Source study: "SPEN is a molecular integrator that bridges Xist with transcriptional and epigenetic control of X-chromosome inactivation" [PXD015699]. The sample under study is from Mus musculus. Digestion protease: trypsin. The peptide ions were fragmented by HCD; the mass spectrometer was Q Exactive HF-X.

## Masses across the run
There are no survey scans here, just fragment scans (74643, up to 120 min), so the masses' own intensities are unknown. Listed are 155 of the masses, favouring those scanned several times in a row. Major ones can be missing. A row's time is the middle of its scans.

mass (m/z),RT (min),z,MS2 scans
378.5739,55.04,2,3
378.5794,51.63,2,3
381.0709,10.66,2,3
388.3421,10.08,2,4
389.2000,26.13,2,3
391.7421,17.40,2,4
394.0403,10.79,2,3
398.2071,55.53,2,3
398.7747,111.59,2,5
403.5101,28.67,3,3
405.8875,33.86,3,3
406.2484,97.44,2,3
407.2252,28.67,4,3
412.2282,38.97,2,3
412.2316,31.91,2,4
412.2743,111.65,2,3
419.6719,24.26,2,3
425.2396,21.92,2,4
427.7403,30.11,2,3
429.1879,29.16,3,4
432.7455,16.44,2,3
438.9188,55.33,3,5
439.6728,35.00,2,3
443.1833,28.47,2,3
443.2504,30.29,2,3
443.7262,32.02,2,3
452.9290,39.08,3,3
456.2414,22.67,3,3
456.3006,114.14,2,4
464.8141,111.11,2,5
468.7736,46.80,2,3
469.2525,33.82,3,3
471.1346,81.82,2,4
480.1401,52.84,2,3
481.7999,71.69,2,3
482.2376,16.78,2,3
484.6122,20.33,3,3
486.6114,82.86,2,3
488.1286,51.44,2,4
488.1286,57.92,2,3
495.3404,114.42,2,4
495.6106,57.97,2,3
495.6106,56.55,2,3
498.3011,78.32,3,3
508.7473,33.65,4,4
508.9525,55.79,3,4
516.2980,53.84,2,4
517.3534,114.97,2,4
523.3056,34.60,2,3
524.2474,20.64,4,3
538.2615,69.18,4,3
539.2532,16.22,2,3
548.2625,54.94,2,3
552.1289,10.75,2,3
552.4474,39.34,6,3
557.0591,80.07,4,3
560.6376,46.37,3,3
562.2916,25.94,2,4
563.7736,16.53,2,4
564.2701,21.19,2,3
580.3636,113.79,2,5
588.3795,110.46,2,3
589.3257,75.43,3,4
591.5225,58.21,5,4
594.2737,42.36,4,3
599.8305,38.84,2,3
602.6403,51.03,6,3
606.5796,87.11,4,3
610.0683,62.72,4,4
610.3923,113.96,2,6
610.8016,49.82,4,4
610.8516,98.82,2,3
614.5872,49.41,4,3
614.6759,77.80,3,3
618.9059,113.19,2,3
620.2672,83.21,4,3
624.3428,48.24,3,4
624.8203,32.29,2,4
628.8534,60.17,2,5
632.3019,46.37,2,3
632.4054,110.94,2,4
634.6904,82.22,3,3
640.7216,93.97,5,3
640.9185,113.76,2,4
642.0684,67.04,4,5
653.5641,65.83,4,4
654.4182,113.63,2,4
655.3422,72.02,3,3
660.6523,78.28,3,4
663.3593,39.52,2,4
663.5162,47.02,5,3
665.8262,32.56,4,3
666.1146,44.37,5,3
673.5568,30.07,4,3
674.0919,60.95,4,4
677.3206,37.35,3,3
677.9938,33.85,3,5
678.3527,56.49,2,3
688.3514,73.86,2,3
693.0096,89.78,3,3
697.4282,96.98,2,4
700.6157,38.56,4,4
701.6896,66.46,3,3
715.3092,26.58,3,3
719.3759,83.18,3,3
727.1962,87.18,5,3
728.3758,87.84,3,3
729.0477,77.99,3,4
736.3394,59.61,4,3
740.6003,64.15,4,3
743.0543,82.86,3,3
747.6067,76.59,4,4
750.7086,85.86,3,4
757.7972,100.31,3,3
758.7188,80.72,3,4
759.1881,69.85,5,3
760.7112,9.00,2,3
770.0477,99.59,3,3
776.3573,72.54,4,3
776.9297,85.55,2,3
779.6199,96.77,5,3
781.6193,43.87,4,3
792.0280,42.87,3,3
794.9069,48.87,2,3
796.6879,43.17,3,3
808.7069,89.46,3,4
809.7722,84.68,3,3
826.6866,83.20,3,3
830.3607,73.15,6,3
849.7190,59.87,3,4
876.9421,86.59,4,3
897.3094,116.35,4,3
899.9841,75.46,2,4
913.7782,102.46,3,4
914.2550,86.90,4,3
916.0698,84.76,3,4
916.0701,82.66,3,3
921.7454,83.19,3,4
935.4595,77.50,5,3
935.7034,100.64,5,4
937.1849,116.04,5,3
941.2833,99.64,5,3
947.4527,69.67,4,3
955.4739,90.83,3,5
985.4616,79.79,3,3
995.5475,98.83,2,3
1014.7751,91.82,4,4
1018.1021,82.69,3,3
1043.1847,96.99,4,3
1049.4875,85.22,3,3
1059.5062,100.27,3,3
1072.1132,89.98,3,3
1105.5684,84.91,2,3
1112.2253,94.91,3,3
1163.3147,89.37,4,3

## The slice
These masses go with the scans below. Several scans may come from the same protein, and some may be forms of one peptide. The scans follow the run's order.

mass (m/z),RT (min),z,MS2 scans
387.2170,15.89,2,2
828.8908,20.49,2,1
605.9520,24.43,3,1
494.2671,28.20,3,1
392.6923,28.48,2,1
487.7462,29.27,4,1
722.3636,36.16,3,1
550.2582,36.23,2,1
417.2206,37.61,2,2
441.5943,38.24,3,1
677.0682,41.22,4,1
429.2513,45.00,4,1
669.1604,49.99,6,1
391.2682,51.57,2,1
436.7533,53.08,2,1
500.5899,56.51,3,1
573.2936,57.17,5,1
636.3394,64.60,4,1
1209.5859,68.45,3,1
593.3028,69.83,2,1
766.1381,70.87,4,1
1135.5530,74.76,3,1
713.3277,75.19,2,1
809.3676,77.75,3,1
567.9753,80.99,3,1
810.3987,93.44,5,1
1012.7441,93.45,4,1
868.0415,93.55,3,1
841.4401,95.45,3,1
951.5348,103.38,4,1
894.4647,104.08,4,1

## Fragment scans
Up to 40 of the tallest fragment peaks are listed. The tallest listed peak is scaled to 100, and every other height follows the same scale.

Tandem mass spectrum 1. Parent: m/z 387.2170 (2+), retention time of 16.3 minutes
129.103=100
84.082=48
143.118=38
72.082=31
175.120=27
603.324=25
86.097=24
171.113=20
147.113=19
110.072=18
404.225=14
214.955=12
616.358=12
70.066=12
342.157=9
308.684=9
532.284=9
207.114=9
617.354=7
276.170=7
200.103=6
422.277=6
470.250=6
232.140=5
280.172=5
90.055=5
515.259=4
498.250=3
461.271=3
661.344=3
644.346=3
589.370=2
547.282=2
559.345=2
Best match: AVAQATGR [0.98]
Protein: DNA ligase 1 (Lig1, P37913)
Ion assignments: 175.120: y1; 232.140: y2; 404.225: y4; 532.284: y5; 603.324: y6; 171.113: b2; 515.259: y5-NH3; 143.118: a2; 72.082: V immonium

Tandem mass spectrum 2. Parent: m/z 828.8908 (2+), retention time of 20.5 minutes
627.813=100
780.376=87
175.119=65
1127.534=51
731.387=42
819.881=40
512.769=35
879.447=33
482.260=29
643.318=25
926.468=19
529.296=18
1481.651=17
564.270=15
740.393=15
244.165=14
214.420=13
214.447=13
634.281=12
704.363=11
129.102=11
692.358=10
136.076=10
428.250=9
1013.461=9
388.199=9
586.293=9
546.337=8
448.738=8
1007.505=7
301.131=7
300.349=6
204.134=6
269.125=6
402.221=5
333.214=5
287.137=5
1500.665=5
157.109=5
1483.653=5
Best match: GATGDTEQPRGPGGAER selected as M+1 [0.90]
Protein: Deoxynucleotidyltransferase terminal-interacting protein 1 (Dnttip1, Q99LB0)
Ion assignments: 175.119: y1; 586.293: y6; 643.318: y7; 448.738: y9++; 512.769: y10++; 627.813: y12++; 287.137: b4; 1013.461: b10; 1481.651: b16; 157.109: y1-H2O; 879.447: y9-NH3; 1007.505: y10-NH3; 269.125: b4-H2O; 819.881: parent-NH3++

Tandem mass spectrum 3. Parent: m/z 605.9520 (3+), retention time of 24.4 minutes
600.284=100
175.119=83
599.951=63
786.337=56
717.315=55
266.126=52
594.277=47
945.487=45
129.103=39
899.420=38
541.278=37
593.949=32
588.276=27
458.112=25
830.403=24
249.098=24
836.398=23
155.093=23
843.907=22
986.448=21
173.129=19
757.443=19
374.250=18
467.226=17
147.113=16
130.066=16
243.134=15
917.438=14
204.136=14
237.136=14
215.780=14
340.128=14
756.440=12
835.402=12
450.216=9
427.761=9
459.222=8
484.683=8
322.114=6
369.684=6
Best match: KGNGSSGELSLDDSNAHK [0.90]
Protein: High mobility group protein 2-like 1 (Hmgxb4, Q80Y32)
Ion assignments: 147.113: y1; 786.337: y7; 899.420: y8; 450.216: y8++; 986.448: y9; 266.126: b6++; 588.276: b7; 717.315: b8; 830.403: b9; 917.438: b10; 459.222: b10++; 129.103: y1-H2O; 541.278: y10-H2O++; 599.951: parent-H2O+++; 600.284: parent-NH3+++; 243.134: int(EL)

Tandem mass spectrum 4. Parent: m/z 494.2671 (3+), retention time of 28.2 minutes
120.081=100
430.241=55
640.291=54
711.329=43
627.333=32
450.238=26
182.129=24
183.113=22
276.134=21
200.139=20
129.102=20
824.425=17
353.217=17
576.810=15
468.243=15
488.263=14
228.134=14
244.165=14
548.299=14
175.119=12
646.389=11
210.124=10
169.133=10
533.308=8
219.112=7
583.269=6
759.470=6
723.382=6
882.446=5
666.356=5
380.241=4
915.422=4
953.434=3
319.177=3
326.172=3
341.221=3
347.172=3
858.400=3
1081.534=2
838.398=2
Best match: QVTGPVPTRDPSAR [0.90]
Protein: Krueppel-like factor 8 (Klf8, Q8BLM0)
Ion assignments: 175.119: y1; 430.241: y4; 450.238: y8++; 548.299: y10++; 576.810: y11++; 627.333: y12++; 228.134: b2; 882.446: y8-NH3; 210.124: b2-H2O; 200.139: a2; 488.263: parent-H2O+++; 666.356: int(PVPTRD)

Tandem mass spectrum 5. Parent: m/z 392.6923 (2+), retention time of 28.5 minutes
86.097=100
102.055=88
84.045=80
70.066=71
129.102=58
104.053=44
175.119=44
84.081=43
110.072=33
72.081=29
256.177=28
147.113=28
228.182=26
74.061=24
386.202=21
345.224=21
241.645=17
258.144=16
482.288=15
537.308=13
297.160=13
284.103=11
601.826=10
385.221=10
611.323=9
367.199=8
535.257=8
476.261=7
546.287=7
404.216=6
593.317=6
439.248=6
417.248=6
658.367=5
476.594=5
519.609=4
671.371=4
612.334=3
Best match: TPAAHGCK [0.30]; or TFMEAGK selected as M+1 [0.25]; or anything else [0.45]
More than one sequence is compatible with the scan.
Protein: Uncharacterized protein C16orf74 homolog (Q8K1L6), if the peptide is right
Ion assignments for the leading candidate: 147.113: y1; 535.257: b6; 129.102: y1-H2O; 74.061: a1; 70.066: P immonium; 84.081: K-NH3 immonium; 110.072: H immonium

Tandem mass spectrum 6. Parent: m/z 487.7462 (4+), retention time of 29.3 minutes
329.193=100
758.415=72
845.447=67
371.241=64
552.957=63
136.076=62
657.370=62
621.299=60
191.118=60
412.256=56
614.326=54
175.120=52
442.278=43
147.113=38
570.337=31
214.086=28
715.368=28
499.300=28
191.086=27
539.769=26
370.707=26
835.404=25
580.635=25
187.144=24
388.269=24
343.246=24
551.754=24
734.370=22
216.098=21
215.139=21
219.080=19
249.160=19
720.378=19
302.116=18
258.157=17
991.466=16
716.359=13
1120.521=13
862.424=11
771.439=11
Best match: RTIQDTLEEQNEDKTK [0.99]
Protein: DNA ligase 1 (Lig1, P37913)
Ion assignments: 147.113: y1; 734.370: y6; 862.424: y7; 991.466: y8; 1120.521: y9; 258.157: b2; 371.241: b3; 499.300: b4; 614.326: b5; 715.368: b6; 716.359: y6-H2O; 551.754: y9-H2O++; 343.246: a3

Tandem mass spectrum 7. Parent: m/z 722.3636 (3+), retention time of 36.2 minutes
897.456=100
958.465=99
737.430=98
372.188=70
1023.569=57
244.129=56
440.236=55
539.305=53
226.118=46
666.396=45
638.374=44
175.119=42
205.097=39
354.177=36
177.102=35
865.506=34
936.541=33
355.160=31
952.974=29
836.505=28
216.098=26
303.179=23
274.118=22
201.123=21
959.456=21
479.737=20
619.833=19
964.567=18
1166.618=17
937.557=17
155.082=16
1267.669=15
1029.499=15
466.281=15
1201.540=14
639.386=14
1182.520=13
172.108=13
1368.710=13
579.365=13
Best match: DKQPEQATTSN[Deamidated]QVASLYRK [0.95]
Protein: DNA ligase 1 (Lig1, P37913)
Ion assignments: 466.281: y3; 579.365: y4; 666.396: y5; 737.430: y6; 836.505: y7; 964.567: y8; 1166.618: y10; 1267.669: y11; 1368.710: y12; 897.456: y16++; 244.129: b2; 372.188: b3; 1201.540: b11; 952.974: y17-NH3++; 226.118: b2-H2O; 354.177: b3-H2O; 355.160: b3-NH3; 201.123: int(SL)

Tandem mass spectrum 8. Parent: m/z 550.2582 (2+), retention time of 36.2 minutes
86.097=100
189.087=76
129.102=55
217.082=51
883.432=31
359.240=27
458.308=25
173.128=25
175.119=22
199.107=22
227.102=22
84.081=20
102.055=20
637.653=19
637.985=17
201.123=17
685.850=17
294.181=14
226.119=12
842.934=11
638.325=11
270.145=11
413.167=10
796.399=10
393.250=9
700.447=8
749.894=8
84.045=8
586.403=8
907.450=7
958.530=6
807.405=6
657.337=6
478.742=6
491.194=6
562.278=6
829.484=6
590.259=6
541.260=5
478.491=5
Best match: SESGSMQVFK [0.90]
Protein: Krueppel-like factor 8 (Klf8, Q8BLM0)
Ion assignments: 294.181: y2; 393.250: y3; 796.399: y7; 883.432: y8; 217.082: b2; 129.102: y1-H2O; 189.087: a2; 84.045: E-H2O immonium; 84.081: K-NH3 immonium; 102.055: E immonium
Apparently also in the isolation window: LSSPEADKGPEEEENKVLAR, 4+, precursor 550.28. Ions: 175.119: y1; 201.123: b2; 359.240: y3; 458.308: y4; 586.403: y5; 700.447: y6; 829.484: y7; 958.530: y8

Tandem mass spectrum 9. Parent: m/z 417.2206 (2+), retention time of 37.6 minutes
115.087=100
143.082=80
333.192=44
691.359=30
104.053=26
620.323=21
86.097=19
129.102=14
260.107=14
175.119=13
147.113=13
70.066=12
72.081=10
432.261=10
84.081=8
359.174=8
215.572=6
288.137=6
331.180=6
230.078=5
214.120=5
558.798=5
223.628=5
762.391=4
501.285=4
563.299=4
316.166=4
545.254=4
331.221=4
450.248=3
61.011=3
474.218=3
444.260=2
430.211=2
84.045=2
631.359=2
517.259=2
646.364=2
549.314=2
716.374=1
Best match: AAAGMVWK [0.99]
Protein: Deoxynucleotidyltransferase terminal-interacting protein 1 (Dnttip1, Q99LB0)
Ion assignments: 147.113: y1; 333.192: y2; 432.261: y3; 563.299: y4; 620.323: y5; 691.359: y6; 762.391: y7; 143.082: b2; 214.120: b3; 129.102: y1-H2O; 316.166: y2-NH3; 115.087: a2; 260.107: int(AGM); 288.137: int(GMV); 359.174: int(AGMV); 474.218: int(GMVW); 72.081: V immonium; 84.081: K-NH3 immonium; 104.053: M immonium

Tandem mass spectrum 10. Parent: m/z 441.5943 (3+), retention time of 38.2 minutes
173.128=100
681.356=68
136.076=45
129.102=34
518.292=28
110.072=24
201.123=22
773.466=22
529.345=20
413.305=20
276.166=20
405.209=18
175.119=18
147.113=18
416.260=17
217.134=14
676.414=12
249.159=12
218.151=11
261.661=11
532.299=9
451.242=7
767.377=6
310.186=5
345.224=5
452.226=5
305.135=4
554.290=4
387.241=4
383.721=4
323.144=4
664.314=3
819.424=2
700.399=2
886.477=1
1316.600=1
Best match: HGQKVPFLAVAR [0.99]
Protein: DNA ligase 1 (Lig1, P37913)
Ion assignments: 175.119: y1; 345.224: y3; 416.260: y4; 529.345: y5; 676.414: y6; 773.466: y7; 323.144: b3; 451.242: b4; 305.135: b3-H2O; 532.299: b5-H2O; 110.072: H immonium

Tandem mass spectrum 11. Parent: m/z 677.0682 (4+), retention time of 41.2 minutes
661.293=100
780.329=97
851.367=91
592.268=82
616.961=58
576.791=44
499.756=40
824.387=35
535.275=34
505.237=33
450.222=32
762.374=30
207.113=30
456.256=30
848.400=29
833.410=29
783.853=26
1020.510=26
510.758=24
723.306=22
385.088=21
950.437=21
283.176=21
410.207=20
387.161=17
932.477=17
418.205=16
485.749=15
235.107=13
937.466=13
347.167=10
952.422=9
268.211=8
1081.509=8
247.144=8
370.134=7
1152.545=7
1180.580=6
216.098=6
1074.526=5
Best match: YADSSGRNTLSSFSSAHMGGHVPSPR [0.90]
Protein: a variant or close relative of Myotubularin-related protein 5 (Sbf1, Q6ZPE2)
Ion assignments: 456.256: y4; 937.466: y9; 1074.526: y10; 824.387: y24+++; 235.107: b2; 851.367: b8; 207.113: a2

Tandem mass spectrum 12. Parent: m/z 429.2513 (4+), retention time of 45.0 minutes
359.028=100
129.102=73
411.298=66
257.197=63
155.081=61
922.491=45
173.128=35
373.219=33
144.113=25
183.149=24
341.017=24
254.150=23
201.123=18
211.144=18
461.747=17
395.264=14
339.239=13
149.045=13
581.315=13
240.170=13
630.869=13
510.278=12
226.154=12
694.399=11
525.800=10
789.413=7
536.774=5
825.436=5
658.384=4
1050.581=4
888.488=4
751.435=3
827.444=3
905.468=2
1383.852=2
Best match: LSPGVPLKPMLAHPTR [0.99]
Protein: DNA ligase 1 (Lig1, P37913)
Ion assignments: 373.219: y3; 510.278: y4; 581.315: y5; 694.399: y6; 825.436: y7; 922.491: y8; 461.747: y8++; 1050.581: y9; 525.800: y9++; 630.869: y11++; 201.123: b2; 905.468: y8-NH3; 173.128: a2; 254.150: int(PGV); 339.239: int(PLK)

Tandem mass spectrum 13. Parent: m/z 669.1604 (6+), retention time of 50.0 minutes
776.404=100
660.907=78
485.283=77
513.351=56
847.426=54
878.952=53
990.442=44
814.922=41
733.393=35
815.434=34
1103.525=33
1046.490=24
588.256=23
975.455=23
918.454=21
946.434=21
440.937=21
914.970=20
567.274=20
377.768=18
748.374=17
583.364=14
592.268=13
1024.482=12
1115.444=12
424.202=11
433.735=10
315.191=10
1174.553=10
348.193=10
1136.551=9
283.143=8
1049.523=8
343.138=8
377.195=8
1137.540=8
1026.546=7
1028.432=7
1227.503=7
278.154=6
Best match: no peptide assigned

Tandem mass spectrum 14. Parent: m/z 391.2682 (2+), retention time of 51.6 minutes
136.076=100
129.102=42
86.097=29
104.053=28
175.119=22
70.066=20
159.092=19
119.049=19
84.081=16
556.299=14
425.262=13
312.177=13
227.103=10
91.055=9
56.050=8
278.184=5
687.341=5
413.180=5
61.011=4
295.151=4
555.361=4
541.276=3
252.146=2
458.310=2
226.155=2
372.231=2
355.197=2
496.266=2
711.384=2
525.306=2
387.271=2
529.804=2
Best match: LLPAVLR [0.95]
Protein: Myotubularin-related protein 5 (Sbf1, Q6ZPE2)
Ion assignments: 175.119: y1; 387.271: y3; 458.310: y4; 555.361: y5; 278.184: y5++; 70.066: P immonium; 86.097: L/I immonium

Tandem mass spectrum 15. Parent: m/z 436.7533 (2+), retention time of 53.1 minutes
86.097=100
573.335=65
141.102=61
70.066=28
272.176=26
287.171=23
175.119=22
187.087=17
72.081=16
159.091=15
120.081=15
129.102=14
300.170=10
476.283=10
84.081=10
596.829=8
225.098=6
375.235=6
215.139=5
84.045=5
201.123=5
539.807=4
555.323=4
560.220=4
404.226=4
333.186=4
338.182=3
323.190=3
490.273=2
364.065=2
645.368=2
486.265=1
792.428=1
Best match: LWPTLSR [0.95]
Protein: Myotubularin-related protein 5 (Sbf1, Q6ZPE2)
Ion assignments: 175.119: y1; 375.235: y3; 476.283: y4; 573.335: y5; 287.171: y5++; 300.170: b2; 555.323: y5-H2O; 272.176: a2; 201.123: int(LS); 215.139: int(TL); 70.066: P immonium; 86.097: L/I immonium; 159.091: W immonium

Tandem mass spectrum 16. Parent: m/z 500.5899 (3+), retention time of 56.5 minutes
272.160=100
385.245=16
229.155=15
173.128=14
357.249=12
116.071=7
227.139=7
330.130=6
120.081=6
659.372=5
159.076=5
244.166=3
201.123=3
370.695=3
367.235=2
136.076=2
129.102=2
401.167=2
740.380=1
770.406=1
Best match: SIMSFFQPTKEGK [0.60]; or anything else [0.40]
Protein: DNA ligase 1 (Lig1, P37913), if the peptide is right
Ion assignments: 659.372: y6; 201.123: b2; 129.102: y1-H2O; 770.406: y7-NH3; 173.128: a2; 120.081: F immonium

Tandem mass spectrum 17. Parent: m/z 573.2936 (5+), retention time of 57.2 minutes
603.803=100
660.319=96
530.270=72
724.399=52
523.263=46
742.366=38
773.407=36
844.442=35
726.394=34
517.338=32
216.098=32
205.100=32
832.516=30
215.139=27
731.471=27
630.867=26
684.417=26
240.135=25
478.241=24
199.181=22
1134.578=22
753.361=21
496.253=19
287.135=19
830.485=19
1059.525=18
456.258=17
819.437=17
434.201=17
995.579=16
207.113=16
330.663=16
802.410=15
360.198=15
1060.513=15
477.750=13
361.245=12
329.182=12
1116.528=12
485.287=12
Best match: EKQQELVQKEESTVFSQAIHYANR [0.90]
Protein: Myotubularin-related protein 5 (Sbf1, Q6ZPE2)
Ion assignments: 360.198: y3; 523.263: y4; 660.319: y5; 330.663: y5++; 773.407: y6; 844.442: y7; 1059.525: y9; 530.270: y9++; 603.803: y10++; 478.241: y8-NH3++; 240.135: b2-H2O; 496.253: b4-H2O; 216.098: int(SQ); 287.135: int(SQA); 434.201: int(FSQA)

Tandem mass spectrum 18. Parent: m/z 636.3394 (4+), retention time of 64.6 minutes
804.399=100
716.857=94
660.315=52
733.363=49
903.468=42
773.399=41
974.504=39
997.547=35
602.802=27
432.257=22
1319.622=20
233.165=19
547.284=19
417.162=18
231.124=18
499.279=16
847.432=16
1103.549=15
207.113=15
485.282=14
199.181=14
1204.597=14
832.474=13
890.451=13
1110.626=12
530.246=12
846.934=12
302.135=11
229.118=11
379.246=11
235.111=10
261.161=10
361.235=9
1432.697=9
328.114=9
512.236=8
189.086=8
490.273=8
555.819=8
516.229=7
Best match: IKHPSVTSFILDTEAVAWDREK [0.99]
Protein: DNA ligase 1 (Lig1, P37913)
Ion assignments: 432.257: y3; 547.284: y4; 733.363: y5; 804.399: y6; 903.468: y7; 974.504: y8; 1103.549: y9; 1204.597: y10; 602.802: y10++; 1319.622: y11; 660.315: y11++; 1432.697: y12; 716.857: y12++; 773.399: y13++; 846.934: y14++; 890.451: y15++; 379.246: b3; 997.547: b9; 499.279: b9++; 1110.626: b10; 555.819: b10++; 361.235: b3-H2O; 832.474: b8-H2O; 490.273: b9-H2O++; 189.086: int(TS); 229.118: int(LD); 233.165: int(FI-CO); 261.161: int(FI); 302.135: int(TEA); 417.162: int(DTEA); 847.432: y14++ iso1

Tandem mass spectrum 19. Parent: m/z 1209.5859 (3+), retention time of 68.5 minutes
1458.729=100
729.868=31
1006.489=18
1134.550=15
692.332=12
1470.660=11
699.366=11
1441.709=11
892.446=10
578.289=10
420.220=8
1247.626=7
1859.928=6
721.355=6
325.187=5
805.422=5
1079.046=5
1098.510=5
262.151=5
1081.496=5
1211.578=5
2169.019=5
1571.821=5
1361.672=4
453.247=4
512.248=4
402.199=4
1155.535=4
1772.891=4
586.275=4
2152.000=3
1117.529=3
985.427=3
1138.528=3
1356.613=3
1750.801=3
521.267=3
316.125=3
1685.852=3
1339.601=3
Best match: GNGSPVNGSSQLGNSNPSLSSNIPNLQNSLNGTSASR [0.99]
Protein: Nucleoporin SEH1 (Seh1l, Q8R2U0)
Ion assignments: 262.151: y2; 420.220: y4; 521.267: y5; 578.289: y6; 692.332: y7; 805.422: y8; 892.446: y9; 1006.489: y10; 1134.550: y11; 1247.626: y12; 1361.672: y13; 1458.729: y14; 729.868: y14++; 1571.821: y15; 1685.852: y16; 1772.891: y17; 1859.928: y18; 1079.046: y21++; 316.125: b4; 512.248: b6; 985.427: b11; 1098.510: b12; 1155.535: b13; 1356.613: b15; 1470.660: b16; 2169.019: b23; 1117.529: y11-NH3; 1441.709: y14-NH3; 721.355: y14-NH3++; 1081.496: b12-NH3; 1339.601: b15-NH3; 1750.801: b19-NH3; 2152.000: b23-NH3; 325.187: int(NIP); 402.199: int(LSSN); 453.247: int(PNLQ)

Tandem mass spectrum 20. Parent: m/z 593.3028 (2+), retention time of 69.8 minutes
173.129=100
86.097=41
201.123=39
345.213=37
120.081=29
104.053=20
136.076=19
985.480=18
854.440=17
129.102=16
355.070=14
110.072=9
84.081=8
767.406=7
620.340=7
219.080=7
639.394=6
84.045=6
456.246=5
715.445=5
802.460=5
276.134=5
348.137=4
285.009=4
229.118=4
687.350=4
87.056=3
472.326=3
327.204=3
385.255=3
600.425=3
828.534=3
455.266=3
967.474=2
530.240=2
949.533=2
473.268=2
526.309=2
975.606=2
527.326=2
Best match: SIMSFFQPTK [0.99]
Protein: DNA ligase 1 (Lig1, P37913)
Ion assignments: 345.213: y3; 473.268: y4; 620.340: y5; 767.406: y6; 854.440: y7; 985.480: y8; 201.123: b2; 129.102: y1-H2O; 327.204: y3-H2O; 455.266: y4-H2O; 456.246: y4-NH3; 967.474: y8-H2O; 173.129: a2; 219.080: int(MS); 276.134: int(FQ); 84.045: Q-NH3 immonium; 84.081: K-NH3 immonium; 86.097: L/I immonium; 104.053: M immonium; 120.081: F immonium

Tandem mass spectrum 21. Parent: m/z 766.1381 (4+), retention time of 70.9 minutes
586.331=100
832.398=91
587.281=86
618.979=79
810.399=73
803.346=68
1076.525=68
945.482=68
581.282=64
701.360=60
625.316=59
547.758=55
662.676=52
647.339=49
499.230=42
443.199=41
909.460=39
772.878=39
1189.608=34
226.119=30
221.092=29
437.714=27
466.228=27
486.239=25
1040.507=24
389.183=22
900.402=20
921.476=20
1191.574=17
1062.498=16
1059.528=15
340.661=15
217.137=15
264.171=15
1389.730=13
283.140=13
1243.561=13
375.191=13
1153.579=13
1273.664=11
Best match: NGRDPGEVRPDITHQSLLMLMDSPLNR [0.90]
Protein: Ribosomal RNA small subunit methyltransferase NEP1 (Emg1, O35130)
Ion assignments: 586.331: y5; 701.360: y6; 832.398: y7; 945.482: y8; 1076.525: y9; 1189.608: y10; 1389.730: y12; 443.199: b4; 772.878: b14++; 587.281: b16+++; 662.676: b18+++

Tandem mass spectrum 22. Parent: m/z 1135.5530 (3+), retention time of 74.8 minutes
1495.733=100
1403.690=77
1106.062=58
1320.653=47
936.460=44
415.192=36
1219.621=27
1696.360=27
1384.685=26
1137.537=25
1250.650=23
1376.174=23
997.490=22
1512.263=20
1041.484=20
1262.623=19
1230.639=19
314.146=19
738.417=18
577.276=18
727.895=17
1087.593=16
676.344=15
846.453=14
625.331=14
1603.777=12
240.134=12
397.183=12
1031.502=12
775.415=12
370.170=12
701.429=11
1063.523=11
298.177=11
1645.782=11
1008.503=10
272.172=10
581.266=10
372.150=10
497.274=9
Best match: AQNTPSPGQAQADSSSLEQEKYLQAVVSSMPR [0.90]
Protein: Myotubularin-related protein 5 (Sbf1, Q6ZPE2)
Ion assignments: 272.172: y2; 577.276: y5; 676.344: y6; 775.415: y7; 846.453: y8; 1087.593: y10; 1250.650: y11; 1262.623: y23++; 1403.690: y26++; 1495.733: y28++; 314.146: b3; 415.192: b4; 397.183: b4-H2O; 581.266: b6-H2O; 370.170: int(SPGQ)

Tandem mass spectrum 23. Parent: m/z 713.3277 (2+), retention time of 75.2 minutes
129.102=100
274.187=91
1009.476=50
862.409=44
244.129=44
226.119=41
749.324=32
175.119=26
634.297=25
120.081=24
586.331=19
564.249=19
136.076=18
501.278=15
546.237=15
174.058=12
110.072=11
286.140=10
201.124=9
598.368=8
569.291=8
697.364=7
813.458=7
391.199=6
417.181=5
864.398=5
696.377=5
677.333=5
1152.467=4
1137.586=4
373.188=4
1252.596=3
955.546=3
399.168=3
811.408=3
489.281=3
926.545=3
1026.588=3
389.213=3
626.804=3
Best match: [Acetyl]-MDKFIDNMDVR [0.99]
Protein: Krueppel-like factor 8 (Klf8, Q8BLM0)
Ion assignments: 175.119: y1; 274.187: y2; 389.213: y3; 634.297: y5; 749.324: y6; 862.409: y7; 1009.476: y8; 569.291: y9++; 1252.596: y10; 626.804: y10++; 174.058: b1; 417.181: b3; 564.249: b4; 677.333: b5; 1152.467: b9; 399.168: b3-H2O; 546.237: b4-H2O; 244.129: int(DK); 391.199: int(DKF); 120.081: F immonium

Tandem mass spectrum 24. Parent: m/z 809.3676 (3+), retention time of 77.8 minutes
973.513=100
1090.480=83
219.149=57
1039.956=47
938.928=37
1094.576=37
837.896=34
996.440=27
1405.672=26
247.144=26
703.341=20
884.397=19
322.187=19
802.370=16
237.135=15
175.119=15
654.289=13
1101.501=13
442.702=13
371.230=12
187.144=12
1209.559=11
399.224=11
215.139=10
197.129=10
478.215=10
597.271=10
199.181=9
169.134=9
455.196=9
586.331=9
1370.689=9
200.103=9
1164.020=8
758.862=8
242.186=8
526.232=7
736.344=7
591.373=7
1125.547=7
Best match: VFTSDSDASGWAYRFPMGEFR [0.99]
Protein: Zinc finger CCCH type containing 7B (Zc3h7b, F8VPP8)
Ion assignments: 175.119: y1; 322.187: y2; 736.344: y6; 758.862: y12++; 802.370: y13++; 837.896: y14++; 938.928: y16++; 996.440: y17++; 1039.956: y18++; 1090.480: y19++; 1164.020: y20++; 247.144: b2; 219.149: a2

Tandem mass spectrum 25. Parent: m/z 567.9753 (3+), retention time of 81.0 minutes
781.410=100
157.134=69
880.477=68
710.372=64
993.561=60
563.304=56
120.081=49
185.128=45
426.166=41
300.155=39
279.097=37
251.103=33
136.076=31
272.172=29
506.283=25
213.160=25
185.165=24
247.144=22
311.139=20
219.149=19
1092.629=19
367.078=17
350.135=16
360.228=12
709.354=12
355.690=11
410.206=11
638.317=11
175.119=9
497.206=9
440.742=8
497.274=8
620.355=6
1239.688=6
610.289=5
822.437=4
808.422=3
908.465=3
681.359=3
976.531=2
Best match: LADYFVLVAFGPHPR [0.99]
Protein: Myotubularin-related protein 5 (Sbf1, Q6ZPE2)
Ion assignments: 175.119: y1; 272.172: y2; 506.283: y4; 563.304: y5; 710.372: y6; 355.690: y6++; 781.410: y7; 880.477: y8; 440.742: y8++; 993.561: y9; 1092.629: y10; 1239.688: y11; 620.355: y11++; 185.128: b2; 300.155: b3; 610.289: b5; 709.354: b6; 822.437: b7; 976.531: y9-NH3; 157.134: a2; 681.359: a6; 185.165: int(VL-CO); 213.160: int(VL); 219.149: int(FV-CO); 247.144: int(FV); 251.103: int(DY-CO); 279.097: int(DY); 311.139: int(YF); 350.135: int(ADY); 360.228: int(FVL); 410.206: int(YFV); 426.166: int(DYF); 497.206: int(ADYF); 120.081: F immonium; 136.076: Y immonium

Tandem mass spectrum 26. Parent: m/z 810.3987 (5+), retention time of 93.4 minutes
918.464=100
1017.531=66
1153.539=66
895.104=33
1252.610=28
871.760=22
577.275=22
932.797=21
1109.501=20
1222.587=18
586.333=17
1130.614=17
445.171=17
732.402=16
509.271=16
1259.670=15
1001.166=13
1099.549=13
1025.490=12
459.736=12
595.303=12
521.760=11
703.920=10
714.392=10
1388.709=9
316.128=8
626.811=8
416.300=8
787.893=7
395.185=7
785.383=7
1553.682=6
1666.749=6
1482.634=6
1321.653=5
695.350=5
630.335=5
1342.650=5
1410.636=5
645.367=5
Best match: VTWAHPEFGQVLASCSFDRTAAVWEEIVGESNDKLR [0.90]
Protein: Nucleoporin SEH1 (Seh1l, Q8R2U0)
Ion assignments: 416.300: y3; 645.367: y5; 732.402: y6; 918.464: y8; 459.736: y8++; 1017.531: y9; 509.271: y9++; 1130.614: y10; 1259.670: y11; 630.335: y11++; 1388.709: y12; 787.893: y13++; 895.104: y24+++; 932.797: y25+++; 595.303: b5; 1025.490: b9; 1153.539: b10; 577.275: b10++; 1252.610: b11; 626.811: b11++; 714.392: y6-H2O; 1321.653: b24-H2O++; 316.128: int(WE); 395.185: int(WAH); 445.171: int(WEE)

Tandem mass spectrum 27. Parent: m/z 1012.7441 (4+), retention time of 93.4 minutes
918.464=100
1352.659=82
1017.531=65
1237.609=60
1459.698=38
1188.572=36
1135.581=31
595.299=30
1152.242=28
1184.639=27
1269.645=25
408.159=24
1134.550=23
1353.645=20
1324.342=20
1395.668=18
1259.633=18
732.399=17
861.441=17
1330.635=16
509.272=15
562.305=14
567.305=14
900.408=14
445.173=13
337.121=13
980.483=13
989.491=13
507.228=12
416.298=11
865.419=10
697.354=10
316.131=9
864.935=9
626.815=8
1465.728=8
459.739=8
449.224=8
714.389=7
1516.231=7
The same neutral mass as scan 26, in a different charge state and at about the same time. Shared peaks include scan 26's b5, b11++, y3, y6, y8, y8++, y9 and y9++.
Best match: VTWAHPEFGQVLASCSFDRTAAVWEEIVGESNDKLR [0.90]
Protein: Nucleoporin SEH1 (Seh1l, Q8R2U0)
Ion assignments: 416.298: y3; 732.399: y6; 861.441: y7; 918.464: y8; 459.739: y8++; 1017.531: y9; 509.272: y9++; 595.299: b5; 626.815: b11++; 1237.609: b23++; 1330.635: b24++; 1459.698: b26++; 1516.231: b27++; 714.389: y6-H2O; 567.305: a5; 316.131: int(WE); 445.173: int(WEE)

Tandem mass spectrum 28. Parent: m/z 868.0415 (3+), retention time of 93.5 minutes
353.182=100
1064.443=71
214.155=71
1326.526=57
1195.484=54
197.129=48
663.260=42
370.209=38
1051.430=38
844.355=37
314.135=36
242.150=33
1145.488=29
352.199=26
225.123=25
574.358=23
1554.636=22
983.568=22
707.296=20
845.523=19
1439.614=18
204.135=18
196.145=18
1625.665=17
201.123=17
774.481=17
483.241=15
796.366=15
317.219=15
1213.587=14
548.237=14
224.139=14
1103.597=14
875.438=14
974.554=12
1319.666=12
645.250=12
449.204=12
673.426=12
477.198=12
Best match: no reliable match

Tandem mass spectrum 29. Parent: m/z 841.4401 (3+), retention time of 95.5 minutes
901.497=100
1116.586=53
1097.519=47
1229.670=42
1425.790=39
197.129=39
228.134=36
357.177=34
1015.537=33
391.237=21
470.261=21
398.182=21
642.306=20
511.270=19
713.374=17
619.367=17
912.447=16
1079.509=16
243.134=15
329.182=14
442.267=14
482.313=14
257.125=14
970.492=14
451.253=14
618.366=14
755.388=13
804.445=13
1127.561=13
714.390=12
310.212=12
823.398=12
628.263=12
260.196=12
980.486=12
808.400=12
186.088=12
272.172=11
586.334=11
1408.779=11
Best match: GGLELGDAGAAGQPVLTNPWNIMIK [0.99]
Protein: Deoxynucleotidyltransferase terminal-interacting protein 1 (Dnttip1, Q99LB0)
Ion assignments: 260.196: y2; 391.237: y3; 618.366: y5; 804.445: y6; 901.497: y7; 451.253: y7++; 1015.537: y8; 1116.586: y9; 1229.670: y10; 1425.790: y12; 228.134: b3; 357.177: b4; 470.261: b5; 642.306: b7; 912.447: b11; 1097.519: b13; 1408.779: y12-NH3; 823.398: b10-H2O; 1079.509: b13-H2O; 329.182: a4; 442.267: a5; 186.088: int(GQ); 197.129: int(PV); 243.134: int(LE); 257.125: int(AGQ); 310.212: int(PVL); 398.182: int(NPW); 755.388: int(PWNIMI)

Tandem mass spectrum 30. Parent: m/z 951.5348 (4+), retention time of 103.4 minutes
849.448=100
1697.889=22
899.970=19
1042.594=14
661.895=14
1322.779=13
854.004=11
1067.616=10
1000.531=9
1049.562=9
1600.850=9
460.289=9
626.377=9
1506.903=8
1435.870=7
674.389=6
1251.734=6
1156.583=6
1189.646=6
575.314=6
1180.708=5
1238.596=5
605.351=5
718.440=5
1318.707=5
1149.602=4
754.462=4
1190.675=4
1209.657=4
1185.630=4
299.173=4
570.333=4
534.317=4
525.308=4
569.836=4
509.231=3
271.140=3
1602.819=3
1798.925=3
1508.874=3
Best match: LRLGLAEQSVLAALAQAVSLTPPGQEFPTAVVDAGKGK [0.90]
Protein: a variant or close relative of DNA ligase 1 (Lig1, P37913)
Ion assignments: 460.289: y5; 575.314: y6; 674.389: y7; 1042.594: y11; 1189.646: y12; 1318.707: y13; 1600.850: y16; 1697.889: y17; 849.448: y17++; 1798.925: y18; 899.970: y18++; 1049.562: y21++; 1067.616: b10; 534.317: b10++; 1180.708: b11; 1251.734: b12; 626.377: b12++; 1322.779: b13; 661.895: b13++; 1435.870: b14; 718.440: b14++; 1506.903: b15; 525.308: b10-H2O++; 271.140: int(AQA); 299.173: int(QAV)

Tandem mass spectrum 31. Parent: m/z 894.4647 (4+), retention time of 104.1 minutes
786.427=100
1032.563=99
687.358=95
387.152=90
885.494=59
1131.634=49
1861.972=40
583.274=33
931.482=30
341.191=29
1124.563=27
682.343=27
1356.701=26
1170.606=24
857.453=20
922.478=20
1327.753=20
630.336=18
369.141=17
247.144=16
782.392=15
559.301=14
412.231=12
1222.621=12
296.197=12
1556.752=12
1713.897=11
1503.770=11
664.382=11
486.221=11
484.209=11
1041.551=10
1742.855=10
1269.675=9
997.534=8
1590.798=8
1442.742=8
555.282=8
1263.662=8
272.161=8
Best match: IGTSFSVEDISDIRELVPSSDPVVFVVGAFAHGK [0.90]
Protein: Ribosomal RNA small subunit methyltransferase NEP1 (Emg1, O35130)
Ion assignments: 341.191: y3; 412.231: y4; 559.301: y5; 630.336: y6; 687.358: y7; 786.427: y8; 885.494: y9; 1032.563: y10; 1131.634: y11; 1327.753: y13; 664.382: y13++; 1713.897: y17; 857.453: y17++; 1263.662: y24++; 272.161: b3; 1861.972: b17; 931.482: b17++; 1124.563: b21++; 1222.621: b23++; 922.478: b17-H2O++; 247.144: int(VF); 296.197: int(PVV); 387.152: int(PSSD); 583.274: int(PSSDPV)

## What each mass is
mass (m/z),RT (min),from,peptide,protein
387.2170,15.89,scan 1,AVAQATGR,Lig1
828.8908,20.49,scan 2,GATGDTEQPRGPGGAER selected as M+1,Dnttip1
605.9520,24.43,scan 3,KGNGSSGELSLDDSNAHK,Hmgxb4
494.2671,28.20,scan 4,QVTGPVPTRDPSAR,Klf8
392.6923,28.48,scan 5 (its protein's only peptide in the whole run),TPAAHGCK (only a guess),"Uncharacterized protein C16orf74 homolog (Q8K1L6), if the peptide is right (rests on one peptide)"
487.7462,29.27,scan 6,RTIQDTLEEQNEDKTK,Lig1
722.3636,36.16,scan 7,DKQPEQATTSN[Deamidated]QVASLYRK,Lig1
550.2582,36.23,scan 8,SESGSMQVFK,Klf8
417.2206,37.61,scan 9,AAAGMVWK,Dnttip1
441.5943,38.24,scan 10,HGQKVPFLAVAR,Lig1
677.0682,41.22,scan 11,YADSSGRNTLSSFSSAHMGGHVPSPR,a variant or close relative of Sbf1
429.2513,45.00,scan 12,LSPGVPLKPMLAHPTR,Lig1
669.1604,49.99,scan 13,unlabelled,-
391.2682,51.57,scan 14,LLPAVLR,Sbf1
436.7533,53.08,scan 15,LWPTLSR,Sbf1
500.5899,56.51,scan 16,SIMSFFQPTKEGK (uncertain),"Lig1, if the peptide is right"
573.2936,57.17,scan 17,EKQQELVQKEESTVFSQAIHYANR,Sbf1
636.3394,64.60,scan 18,IKHPSVTSFILDTEAVAWDREK,Lig1
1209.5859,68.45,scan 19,GNGSPVNGSSQLGNSNPSLSSNIPNLQNSLNGTSASR,Seh1l
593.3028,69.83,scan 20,SIMSFFQPTK,Lig1
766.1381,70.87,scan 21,NGRDPGEVRPDITHQSLLMLMDSPLNR,Emg1
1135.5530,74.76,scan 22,AQNTPSPGQAQADSSSLEQEKYLQAVVSSMPR,Sbf1
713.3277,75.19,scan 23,[Acetyl]-MDKFIDNMDVR,Klf8
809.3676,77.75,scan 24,VFTSDSDASGWAYRFPMGEFR,Zc3h7b
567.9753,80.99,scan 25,LADYFVLVAFGPHPR,Sbf1
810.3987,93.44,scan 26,VTWAHPEFGQVLASCSFDRTAAVWEEIVGESNDKLR,Seh1l
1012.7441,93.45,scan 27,VTWAHPEFGQVLASCSFDRTAAVWEEIVGESNDKLR,Seh1l
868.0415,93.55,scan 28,unlabelled,-
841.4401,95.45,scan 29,GGLELGDAGAAGQPVLTNPWNIMIK,Dnttip1
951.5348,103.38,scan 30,LRLGLAEQSVLAALAQAVSLTPPGQEFPTAVVDAGKGK,a variant or close relative of Lig1
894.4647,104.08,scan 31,IGTSFSVEDISDIRELVPSSDPVVFVVGAFAHGK,Emg1

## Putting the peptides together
- Scans 1, 6, 7, 10, 12, 18, 20 and 30: 8 peptides of DNA ligase 1 (Lig1, P37913) or of its close relatives. Scan 16 may belong here too.
- Scans 2, 9 and 29: 3 peptides of Deoxynucleotidyltransferase terminal-interacting protein 1 (Dnttip1, Q99LB0). These scans cover residues 2-43 and 180-187 of its 328 residues.
- Scans 4, 8 and 23: 3 peptides of Krueppel-like factor 8 (Klf8, Q8BLM0). These scans cover residues 1-11 and 14-37 of its 355 residues.
- Scans 11, 14, 15, 17, 22 and 25: 6 peptides of Myotubularin-related protein 5 (Sbf1, Q6ZPE2) or of its close relatives.
- Scans 19, 26 and 27: 2 peptides of Nucleoporin SEH1 (Seh1l, Q8R2U0). These scans cover residues 63-98 and 321-357 of its 360 residues.
- Scans 21 and 31: 2 peptides of Ribosomal RNA small subunit methyltransferase NEP1 (Emg1, O35130). These scans cover residues 76-102 and 174-207 of its 244 residues.